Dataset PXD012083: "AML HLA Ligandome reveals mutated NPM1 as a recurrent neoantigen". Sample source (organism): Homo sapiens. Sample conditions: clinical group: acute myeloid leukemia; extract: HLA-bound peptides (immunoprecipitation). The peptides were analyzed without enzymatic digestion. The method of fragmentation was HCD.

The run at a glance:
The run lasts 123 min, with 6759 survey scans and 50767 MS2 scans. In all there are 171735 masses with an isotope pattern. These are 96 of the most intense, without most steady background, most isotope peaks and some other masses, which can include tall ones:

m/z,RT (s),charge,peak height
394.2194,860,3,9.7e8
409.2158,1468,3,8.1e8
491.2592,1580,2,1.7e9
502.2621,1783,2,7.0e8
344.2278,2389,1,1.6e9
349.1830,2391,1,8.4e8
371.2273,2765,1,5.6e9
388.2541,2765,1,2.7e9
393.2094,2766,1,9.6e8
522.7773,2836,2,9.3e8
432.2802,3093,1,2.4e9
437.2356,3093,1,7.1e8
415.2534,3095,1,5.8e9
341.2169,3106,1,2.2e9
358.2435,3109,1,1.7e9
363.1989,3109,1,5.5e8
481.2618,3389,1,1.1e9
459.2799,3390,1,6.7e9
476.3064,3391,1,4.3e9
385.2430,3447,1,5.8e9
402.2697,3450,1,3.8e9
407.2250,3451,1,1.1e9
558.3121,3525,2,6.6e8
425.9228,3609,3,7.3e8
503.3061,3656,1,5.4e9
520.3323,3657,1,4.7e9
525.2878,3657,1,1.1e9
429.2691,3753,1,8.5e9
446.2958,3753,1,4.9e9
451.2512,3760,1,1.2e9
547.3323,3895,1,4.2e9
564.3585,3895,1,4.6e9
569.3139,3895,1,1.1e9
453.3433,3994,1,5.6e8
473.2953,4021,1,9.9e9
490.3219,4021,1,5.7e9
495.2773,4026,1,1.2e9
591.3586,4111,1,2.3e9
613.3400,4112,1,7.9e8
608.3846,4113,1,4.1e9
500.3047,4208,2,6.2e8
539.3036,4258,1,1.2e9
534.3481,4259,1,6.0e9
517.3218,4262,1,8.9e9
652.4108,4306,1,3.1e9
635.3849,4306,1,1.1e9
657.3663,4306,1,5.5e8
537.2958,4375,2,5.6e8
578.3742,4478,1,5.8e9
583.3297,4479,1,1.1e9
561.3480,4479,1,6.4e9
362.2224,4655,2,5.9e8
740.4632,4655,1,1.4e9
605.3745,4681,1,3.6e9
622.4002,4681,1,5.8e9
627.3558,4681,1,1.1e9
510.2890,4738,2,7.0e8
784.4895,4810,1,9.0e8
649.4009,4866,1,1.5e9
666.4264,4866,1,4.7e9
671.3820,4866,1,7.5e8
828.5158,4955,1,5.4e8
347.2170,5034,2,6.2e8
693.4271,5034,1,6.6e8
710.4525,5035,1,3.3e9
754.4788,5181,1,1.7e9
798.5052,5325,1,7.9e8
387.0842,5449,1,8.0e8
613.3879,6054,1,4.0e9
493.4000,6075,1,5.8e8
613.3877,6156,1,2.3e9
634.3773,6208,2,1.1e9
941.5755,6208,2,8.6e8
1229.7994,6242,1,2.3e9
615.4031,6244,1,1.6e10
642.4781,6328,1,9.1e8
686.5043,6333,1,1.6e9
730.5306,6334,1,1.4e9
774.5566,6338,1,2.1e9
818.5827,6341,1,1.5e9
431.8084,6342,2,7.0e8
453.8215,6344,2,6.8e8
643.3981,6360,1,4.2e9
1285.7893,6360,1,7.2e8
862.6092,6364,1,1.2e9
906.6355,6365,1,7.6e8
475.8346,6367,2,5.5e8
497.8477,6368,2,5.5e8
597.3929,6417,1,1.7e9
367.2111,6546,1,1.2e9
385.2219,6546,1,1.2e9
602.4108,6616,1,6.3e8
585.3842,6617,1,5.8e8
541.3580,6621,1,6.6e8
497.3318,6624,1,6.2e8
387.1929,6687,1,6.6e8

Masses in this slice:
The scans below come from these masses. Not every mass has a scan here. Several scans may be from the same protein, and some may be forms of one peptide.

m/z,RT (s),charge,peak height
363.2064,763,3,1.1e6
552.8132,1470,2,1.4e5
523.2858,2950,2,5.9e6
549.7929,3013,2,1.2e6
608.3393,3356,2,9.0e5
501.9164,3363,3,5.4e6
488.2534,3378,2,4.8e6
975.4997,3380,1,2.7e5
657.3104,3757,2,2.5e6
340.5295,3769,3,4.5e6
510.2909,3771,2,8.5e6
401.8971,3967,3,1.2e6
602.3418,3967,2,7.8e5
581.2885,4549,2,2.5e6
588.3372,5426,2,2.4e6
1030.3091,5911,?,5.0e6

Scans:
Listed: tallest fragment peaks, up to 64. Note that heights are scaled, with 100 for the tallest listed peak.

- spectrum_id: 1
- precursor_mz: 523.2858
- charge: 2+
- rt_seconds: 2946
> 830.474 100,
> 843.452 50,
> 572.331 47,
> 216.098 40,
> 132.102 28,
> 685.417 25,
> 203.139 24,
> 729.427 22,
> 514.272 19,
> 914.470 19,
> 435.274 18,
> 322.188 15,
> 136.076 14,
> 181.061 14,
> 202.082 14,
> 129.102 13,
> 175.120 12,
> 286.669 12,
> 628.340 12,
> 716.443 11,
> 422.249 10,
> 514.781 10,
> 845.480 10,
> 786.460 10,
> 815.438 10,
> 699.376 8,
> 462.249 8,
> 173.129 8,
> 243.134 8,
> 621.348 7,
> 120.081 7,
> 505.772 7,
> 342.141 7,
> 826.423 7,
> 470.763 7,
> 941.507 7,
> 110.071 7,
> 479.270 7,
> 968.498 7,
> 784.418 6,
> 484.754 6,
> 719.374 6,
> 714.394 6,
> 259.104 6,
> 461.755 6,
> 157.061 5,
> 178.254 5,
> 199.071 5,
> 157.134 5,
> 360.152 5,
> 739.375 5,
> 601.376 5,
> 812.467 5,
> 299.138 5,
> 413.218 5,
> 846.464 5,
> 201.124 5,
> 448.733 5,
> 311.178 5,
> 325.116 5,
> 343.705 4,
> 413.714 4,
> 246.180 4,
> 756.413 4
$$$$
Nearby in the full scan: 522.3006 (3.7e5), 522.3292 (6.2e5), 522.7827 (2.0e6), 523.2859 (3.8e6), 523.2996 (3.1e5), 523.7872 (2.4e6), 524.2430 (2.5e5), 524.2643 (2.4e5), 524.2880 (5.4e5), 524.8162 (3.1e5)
Peptide candidates:
1. SQTQRLEAL: almost certain, 99%
Ions assigned: y1 132.102, b2-NH3 199.071, y2 203.139, b2 216.098, b3-H2O 299.138, b7-H2O^2 413.218, b8-H2O^2 448.733, y8-H2O^2 470.763, internal QTQR 514.272, b6 714.394, y6 729.427, y7-H2O 812.467, y7 830.474, b8 914.470, y8-NH3 941.507

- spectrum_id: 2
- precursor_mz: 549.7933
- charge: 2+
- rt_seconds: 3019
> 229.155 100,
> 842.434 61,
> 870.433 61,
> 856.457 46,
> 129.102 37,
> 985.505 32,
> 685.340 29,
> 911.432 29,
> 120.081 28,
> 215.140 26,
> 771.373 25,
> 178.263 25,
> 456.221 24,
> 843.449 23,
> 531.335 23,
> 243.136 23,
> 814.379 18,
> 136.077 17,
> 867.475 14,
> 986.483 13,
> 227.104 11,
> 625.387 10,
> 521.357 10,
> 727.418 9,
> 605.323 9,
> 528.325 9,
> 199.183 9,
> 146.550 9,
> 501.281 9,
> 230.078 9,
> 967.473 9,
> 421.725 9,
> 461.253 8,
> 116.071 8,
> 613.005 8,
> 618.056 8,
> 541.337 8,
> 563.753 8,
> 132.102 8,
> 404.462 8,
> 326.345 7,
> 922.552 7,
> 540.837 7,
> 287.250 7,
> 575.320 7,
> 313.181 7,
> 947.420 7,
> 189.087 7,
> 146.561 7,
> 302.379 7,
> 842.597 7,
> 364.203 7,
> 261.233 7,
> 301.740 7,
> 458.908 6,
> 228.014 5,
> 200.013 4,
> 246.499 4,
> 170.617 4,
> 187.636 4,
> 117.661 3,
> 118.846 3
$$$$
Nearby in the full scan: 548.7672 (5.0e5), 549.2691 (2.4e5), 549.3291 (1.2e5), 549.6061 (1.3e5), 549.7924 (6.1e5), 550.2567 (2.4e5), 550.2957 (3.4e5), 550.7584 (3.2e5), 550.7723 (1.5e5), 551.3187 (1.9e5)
Peptide candidates:
1. IEEERNVPL: almost certain, 99%
Ions assigned: y1 132.102, a2 215.140, y2 229.155, b2 243.136, y6^2 364.203, y6 727.418, b6 771.373, a7 842.434, y7 856.457, b7 870.433, b8 967.473, y8 985.505

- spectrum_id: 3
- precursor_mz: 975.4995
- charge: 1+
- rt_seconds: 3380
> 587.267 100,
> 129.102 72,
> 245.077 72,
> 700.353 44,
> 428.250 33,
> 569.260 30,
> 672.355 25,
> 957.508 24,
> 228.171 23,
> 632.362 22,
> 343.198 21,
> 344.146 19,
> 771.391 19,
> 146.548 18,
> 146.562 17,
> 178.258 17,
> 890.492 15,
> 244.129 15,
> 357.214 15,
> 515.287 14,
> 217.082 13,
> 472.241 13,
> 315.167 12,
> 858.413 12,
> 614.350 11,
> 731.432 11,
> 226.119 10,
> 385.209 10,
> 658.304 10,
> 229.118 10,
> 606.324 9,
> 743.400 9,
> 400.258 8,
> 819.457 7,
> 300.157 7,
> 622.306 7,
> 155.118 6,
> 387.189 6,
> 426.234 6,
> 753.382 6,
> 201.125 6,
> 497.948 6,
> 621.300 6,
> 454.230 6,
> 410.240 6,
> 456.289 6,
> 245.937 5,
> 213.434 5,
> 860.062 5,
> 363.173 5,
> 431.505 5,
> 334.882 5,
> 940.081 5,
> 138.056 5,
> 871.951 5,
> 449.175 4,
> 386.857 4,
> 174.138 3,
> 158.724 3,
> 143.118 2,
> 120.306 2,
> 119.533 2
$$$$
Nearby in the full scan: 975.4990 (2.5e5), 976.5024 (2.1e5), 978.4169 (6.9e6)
Peptide candidates:
1. DEVKDLASV: almost certain, 99%
Ions assigned: internal EV-CO 201.125, a2 217.082, internal VK 228.171, internal EV 229.118, internal KD 244.129, b2 245.077, internal DLA 300.157, internal VKD 343.198, b3 344.146, internal EVK 357.214, internal DLAS 387.189, internal KDLA 428.250, b4-H2O 454.230, b4 472.241, b5-H2O 569.260, b5 587.267, y6-H2O 614.350, y6 632.362, a6 672.355, b6 700.353, y7 731.432, a7 743.400, b7-H2O 753.382, b7 771.391

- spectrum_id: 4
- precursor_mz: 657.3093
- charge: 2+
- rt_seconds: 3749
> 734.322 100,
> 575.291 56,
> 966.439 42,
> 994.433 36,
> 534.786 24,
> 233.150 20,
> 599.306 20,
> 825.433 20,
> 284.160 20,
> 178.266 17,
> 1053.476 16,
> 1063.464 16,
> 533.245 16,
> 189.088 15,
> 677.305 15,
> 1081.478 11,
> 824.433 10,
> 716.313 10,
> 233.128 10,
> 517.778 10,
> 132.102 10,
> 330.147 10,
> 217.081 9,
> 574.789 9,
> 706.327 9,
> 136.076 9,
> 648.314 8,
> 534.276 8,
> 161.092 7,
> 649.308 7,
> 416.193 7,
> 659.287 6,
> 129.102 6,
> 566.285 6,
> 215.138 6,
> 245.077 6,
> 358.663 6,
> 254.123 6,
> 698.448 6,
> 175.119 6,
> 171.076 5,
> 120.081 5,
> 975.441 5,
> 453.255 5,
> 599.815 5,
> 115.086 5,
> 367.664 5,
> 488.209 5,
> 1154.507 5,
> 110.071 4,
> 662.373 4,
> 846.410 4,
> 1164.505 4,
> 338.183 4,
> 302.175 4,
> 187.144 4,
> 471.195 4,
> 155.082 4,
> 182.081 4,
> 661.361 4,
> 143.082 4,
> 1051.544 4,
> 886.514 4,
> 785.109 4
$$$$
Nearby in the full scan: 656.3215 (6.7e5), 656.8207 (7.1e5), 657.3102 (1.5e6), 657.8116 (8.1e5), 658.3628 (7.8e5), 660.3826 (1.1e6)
Peptide candidates:
1. NRFDGSGPYSTL: almost certain, 98%
Ions assigned: imm. F 120.081, y1 132.102, imm. Y 136.076, internal GP 155.082, internal ST-CO 161.092, internal ST-H2O 171.076, internal ST 189.088, y2-H2O 215.138, y2 233.150, b2-NH3 254.123, y3-H2O 302.175, b6-H2O^2 330.147, b7-H2O^2 358.663, b7^2 367.664, b8^2 416.193, b4 533.245, p-H2O^2 648.314, a6 649.308, b6-H2O 659.287, b6 677.305, a7 706.327, b7-H2O 716.313, b7 734.322, a9 966.439, b9 994.433, a10 1053.476, b10-H2O 1063.464, b10 1081.478, b11-H2O 1164.505

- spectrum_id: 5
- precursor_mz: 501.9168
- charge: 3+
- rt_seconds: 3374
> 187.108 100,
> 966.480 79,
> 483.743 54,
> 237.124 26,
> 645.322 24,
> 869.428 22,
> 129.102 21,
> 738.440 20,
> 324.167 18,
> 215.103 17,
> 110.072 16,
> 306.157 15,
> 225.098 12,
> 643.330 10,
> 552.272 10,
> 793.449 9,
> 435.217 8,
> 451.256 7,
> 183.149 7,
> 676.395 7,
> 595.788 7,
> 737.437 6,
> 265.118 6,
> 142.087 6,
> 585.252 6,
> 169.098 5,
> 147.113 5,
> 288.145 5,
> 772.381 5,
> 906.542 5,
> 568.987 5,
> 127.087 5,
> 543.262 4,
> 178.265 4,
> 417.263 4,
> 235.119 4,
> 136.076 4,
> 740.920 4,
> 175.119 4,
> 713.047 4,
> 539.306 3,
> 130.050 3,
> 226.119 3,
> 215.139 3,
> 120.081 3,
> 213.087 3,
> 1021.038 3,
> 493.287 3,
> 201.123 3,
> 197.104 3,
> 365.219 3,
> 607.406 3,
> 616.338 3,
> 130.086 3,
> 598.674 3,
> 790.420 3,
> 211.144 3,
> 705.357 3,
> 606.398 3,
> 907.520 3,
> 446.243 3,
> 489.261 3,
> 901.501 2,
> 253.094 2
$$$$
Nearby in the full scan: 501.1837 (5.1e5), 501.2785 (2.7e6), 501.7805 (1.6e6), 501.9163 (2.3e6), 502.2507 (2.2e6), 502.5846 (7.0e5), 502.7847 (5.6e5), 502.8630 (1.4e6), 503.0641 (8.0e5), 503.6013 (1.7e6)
Peptide candidates: none found

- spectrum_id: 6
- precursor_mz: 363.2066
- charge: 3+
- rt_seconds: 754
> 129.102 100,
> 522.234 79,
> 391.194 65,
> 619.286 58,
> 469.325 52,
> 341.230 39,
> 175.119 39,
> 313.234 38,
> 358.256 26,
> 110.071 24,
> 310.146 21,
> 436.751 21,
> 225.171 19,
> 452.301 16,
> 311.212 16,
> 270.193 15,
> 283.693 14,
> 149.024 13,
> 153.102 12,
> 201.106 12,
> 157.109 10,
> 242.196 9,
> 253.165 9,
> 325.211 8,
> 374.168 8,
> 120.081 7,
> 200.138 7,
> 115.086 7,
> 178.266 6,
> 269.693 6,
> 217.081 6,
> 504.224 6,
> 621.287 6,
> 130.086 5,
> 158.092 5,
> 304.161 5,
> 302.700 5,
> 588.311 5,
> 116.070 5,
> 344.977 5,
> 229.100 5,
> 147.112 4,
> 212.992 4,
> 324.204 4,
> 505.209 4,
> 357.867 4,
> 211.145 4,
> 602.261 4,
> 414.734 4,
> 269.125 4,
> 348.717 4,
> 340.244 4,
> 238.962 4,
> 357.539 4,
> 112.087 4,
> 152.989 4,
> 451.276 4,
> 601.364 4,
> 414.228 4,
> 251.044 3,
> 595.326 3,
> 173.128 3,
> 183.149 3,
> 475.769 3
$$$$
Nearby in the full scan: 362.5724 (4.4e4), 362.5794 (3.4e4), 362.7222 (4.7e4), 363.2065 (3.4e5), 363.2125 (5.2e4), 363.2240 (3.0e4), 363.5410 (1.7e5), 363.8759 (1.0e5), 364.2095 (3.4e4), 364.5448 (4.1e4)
Peptide candidates:
1. RLAKPMSER: almost certain, 99%
Ions assigned: imm. R-NH3 112.087, y1-H2O 157.109, y1-NH3 158.092, y1 175.119, internal AK 200.138, internal PM-CO 201.106, internal SE 217.081, internal PM 229.100, a2 242.196, b2-NH3 253.165, b2 270.193, b5^2 283.693, y2 304.161, y5^2 310.146, a3 313.234, b3-NH3 324.204, b3 341.230, y3-NH3 374.168, y3 391.194, b4-NH3 452.301, b4 469.325, y4-H2O 504.224, y4-NH3 505.209, y4 522.234, y5-NH3 602.261, y5 619.286

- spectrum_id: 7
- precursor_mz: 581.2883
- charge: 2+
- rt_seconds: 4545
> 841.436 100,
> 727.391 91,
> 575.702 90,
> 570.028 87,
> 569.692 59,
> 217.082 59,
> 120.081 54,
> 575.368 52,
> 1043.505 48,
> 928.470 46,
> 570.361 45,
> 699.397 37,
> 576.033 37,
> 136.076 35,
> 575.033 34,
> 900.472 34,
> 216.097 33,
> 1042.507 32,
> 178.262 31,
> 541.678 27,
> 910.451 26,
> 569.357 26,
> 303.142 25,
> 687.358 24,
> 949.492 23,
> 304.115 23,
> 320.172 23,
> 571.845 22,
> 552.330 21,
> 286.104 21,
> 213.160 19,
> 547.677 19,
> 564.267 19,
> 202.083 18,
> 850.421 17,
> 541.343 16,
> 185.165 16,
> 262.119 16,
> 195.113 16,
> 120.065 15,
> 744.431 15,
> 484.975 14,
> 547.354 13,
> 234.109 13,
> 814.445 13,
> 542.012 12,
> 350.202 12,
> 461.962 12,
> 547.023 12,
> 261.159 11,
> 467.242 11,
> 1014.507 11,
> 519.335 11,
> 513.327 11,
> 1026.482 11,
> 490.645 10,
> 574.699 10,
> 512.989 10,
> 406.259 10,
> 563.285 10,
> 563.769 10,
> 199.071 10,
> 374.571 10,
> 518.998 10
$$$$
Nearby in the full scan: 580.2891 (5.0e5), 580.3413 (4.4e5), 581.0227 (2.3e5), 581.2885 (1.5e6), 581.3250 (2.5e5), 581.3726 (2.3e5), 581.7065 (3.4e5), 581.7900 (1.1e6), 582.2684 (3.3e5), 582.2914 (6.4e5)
Peptide candidates:
1. YRFLFNSNT: almost certain, 99%
Ions assigned: y1 120.065, imm. F 120.081, imm. Y 136.076, y2-H2O 216.097, y2-NH3 217.082, y2 234.109, b2-NH3 303.142, y3-NH3 304.115, b2 320.172, b3 467.242, a5 699.397, b5 727.391, b6 841.436, a7 900.472, b7-H2O 910.451, b7 928.470, b8 1042.507

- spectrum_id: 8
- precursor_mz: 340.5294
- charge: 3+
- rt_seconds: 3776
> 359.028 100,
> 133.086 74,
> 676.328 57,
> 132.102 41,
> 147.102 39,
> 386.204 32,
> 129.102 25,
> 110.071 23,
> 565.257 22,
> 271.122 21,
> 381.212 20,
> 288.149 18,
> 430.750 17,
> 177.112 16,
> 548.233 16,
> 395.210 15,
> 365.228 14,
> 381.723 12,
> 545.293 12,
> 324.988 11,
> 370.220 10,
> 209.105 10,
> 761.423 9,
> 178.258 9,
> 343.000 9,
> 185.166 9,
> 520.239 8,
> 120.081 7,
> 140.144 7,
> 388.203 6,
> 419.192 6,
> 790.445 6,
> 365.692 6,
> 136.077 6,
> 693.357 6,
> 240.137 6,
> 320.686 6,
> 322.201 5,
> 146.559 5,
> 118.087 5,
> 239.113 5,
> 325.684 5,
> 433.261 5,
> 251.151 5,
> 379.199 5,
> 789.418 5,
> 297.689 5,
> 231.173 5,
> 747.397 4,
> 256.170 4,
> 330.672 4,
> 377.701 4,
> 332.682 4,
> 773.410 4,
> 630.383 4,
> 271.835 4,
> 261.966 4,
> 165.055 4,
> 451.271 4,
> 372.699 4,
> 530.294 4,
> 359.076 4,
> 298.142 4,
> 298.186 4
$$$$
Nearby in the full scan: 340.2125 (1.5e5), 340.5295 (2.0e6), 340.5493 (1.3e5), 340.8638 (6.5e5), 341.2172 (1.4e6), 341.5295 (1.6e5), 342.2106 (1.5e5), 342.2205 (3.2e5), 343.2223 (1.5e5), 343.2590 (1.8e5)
Peptide candidates:
1. MRMEKIVL: almost certain, 99%
Ions assigned: y1 132.102, y2 231.173, b2-NH3 271.122, b2 288.149, b6-H2O^2 386.204, b6^2 395.210, b3 419.192, a4 520.239, b4 548.233, b5 676.328, a6 761.423, b6 789.418

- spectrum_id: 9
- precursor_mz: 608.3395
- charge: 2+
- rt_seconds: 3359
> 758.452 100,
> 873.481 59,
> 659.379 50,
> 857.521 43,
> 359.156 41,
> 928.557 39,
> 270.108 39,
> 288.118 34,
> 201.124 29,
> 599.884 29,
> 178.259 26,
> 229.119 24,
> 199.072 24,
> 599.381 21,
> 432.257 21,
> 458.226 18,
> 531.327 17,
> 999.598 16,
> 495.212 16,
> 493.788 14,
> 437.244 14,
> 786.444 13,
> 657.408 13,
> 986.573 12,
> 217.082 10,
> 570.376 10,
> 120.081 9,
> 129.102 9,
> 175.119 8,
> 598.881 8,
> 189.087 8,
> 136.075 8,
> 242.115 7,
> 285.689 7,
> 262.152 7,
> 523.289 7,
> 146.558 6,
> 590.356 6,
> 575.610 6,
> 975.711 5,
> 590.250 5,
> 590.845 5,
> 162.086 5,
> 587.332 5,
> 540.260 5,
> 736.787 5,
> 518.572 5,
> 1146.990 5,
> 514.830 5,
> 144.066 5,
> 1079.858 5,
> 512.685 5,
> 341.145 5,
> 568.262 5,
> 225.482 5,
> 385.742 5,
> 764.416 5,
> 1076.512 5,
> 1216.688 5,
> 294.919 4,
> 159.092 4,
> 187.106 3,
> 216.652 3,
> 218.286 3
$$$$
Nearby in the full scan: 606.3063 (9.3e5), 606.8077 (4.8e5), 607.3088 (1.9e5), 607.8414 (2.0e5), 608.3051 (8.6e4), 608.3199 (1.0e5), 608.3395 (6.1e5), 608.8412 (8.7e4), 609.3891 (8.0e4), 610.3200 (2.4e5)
Peptide candidates:
1. DTAAVVQVGISR: almost certain, 99%
Ions assigned: y1 175.119, a2 189.087, b2-H2O 199.072, internal IS 201.124, b2 217.082, y2 262.152, b3-H2O 270.108, b3 288.118, b4-H2O 341.145, b4 359.156, y4 432.257, b5 458.226, y5 531.327, y6 659.379, y7 758.452, y8 857.521, y9 928.557, y10 999.598

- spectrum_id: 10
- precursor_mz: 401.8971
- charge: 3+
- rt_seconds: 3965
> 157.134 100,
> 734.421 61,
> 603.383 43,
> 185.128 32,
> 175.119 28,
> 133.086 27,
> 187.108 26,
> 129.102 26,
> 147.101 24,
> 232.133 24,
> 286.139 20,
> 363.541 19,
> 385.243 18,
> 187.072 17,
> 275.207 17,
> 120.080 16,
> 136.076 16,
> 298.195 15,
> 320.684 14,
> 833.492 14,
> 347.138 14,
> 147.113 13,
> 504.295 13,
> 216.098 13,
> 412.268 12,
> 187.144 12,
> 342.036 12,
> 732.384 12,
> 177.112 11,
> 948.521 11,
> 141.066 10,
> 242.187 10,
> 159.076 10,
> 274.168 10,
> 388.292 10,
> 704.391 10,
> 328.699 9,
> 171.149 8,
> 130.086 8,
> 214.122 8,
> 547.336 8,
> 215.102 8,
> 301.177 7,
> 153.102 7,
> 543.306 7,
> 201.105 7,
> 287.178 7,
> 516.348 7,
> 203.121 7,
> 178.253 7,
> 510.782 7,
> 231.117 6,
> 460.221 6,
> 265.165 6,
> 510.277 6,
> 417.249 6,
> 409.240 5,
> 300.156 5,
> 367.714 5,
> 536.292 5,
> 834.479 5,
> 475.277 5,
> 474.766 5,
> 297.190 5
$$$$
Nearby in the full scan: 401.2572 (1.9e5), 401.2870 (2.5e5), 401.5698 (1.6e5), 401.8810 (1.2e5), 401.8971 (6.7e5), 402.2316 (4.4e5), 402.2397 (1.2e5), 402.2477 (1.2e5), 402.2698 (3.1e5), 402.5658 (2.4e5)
Peptide candidates:
1. ALADVMSQLKK: almost certain, 99%
Ions assigned: y1-H2O 129.102, y1-NH3 130.086, y1 147.113, a2 157.134, b2 185.128, y2 275.207, internal ADV 286.139, internal LAD 300.156, internal MSQ 347.138, y6^2 367.714, y3 388.292, y7^2 417.249, internal MSQL 460.221, y8^2 474.766, y9^2 510.277, y9^2 iso1 510.782, y4 516.348, y5 603.383, y6 734.421, y7 833.492, y8 948.521

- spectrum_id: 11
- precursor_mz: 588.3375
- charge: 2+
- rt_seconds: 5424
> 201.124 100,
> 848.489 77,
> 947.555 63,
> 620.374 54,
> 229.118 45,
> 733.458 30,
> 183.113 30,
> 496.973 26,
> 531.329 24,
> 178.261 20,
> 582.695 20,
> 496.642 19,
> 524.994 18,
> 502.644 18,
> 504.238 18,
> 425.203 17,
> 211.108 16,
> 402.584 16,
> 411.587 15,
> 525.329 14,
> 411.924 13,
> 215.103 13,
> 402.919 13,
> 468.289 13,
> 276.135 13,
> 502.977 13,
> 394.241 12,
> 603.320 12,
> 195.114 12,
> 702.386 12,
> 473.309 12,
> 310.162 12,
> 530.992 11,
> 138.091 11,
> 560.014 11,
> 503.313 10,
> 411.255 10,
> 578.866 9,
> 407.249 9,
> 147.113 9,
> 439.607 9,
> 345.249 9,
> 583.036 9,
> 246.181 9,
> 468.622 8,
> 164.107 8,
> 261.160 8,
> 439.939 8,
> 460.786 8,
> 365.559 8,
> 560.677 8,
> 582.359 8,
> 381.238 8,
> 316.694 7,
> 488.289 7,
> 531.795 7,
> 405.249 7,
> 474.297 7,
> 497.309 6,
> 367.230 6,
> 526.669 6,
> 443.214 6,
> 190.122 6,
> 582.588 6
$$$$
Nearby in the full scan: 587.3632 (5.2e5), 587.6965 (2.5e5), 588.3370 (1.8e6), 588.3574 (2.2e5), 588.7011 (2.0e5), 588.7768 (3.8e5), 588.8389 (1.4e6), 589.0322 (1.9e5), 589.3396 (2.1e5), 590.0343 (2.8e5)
Peptide candidates:
1. EVVDIFQVVK: almost certain, 99%
Ions assigned: y1 147.113, a2 201.124, b2-H2O 211.108, internal VD 215.103, b2 229.118, y2 246.181, internal IF 261.160, internal FQ 276.135, y3 345.249, y6^2 367.230, b4-H2O 425.203, b4 443.214, y4 473.309, internal IFQV 488.289, y5 620.374, y6 733.458, y7 848.489, y8 947.555

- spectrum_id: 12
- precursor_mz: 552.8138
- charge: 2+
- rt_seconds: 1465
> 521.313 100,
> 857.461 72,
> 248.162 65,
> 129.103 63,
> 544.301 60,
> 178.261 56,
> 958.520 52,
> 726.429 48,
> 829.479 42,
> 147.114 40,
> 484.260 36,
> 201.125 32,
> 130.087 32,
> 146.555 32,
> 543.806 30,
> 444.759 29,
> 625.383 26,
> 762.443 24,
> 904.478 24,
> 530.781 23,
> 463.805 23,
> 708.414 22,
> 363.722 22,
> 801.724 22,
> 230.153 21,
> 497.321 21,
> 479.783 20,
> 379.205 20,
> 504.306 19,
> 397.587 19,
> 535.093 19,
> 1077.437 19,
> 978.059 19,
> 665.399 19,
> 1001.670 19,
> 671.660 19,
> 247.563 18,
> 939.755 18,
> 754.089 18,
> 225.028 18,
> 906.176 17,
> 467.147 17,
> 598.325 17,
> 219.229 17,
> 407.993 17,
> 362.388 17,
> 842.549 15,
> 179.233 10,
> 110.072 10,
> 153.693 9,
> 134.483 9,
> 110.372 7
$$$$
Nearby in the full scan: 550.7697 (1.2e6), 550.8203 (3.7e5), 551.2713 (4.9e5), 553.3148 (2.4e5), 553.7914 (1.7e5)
Peptide candidates:
1. RVLQQTMTK: highly likely, 95%
Ions assigned: y1-H2O 129.103, y1-NH3 130.087, y1 147.114, y2-H2O 230.153, y2 248.162, b6^2 363.722, y3 379.205, b4 497.321, p-H2O^2 543.806, p-NH3^2 544.301, b5 625.383, b6-H2O 708.414, b6 726.429, a7 829.479, b7 857.461, b8 958.520

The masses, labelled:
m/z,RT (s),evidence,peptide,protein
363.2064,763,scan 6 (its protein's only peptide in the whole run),RLAKPMSER,KIF21B (rests on one peptide)
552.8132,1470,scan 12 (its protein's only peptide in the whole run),RVLQQTMTK,MGME1 (rests on one peptide)
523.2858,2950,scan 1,SQTQRLEAL,DDX27
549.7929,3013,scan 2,IEEERNVPL,CCNG1
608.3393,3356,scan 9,DTAAVVQVGISR,RBBP6
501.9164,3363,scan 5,unassigned,-
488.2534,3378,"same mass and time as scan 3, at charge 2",DEVKDLASV,DDX27
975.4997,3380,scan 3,DEVKDLASV,DDX27
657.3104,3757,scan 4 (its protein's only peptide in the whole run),NRFDGSGPYSTL,DNASE1L1 (rests on one peptide)
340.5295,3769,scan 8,MRMEKIVL,CCNG1
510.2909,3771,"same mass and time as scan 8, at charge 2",MRMEKIVL,CCNG1
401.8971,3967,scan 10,ALADVMSQLKK,DDX27
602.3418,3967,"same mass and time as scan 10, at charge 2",ALADVMSQLKK,DDX27
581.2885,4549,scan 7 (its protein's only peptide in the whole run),YRFLFNSNT,PTPN1 (rests on one peptide)
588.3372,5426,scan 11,EVVDIFQVVK,PTPRC
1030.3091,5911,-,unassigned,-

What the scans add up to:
- Scans 1, 3 and 10: 3 peptides of Probable ATP-dependent RNA helicase DDX27 (DDX27, Q96GQ7). These scans cover residues 69-79, 376-384 and 467-475 of its 765 residues.
- Scans 2 and 8: 2 peptides of Cyclin-G1 (CCNG1, P51959). These scans cover residues 109-117 and 135-142 of its 295 residues.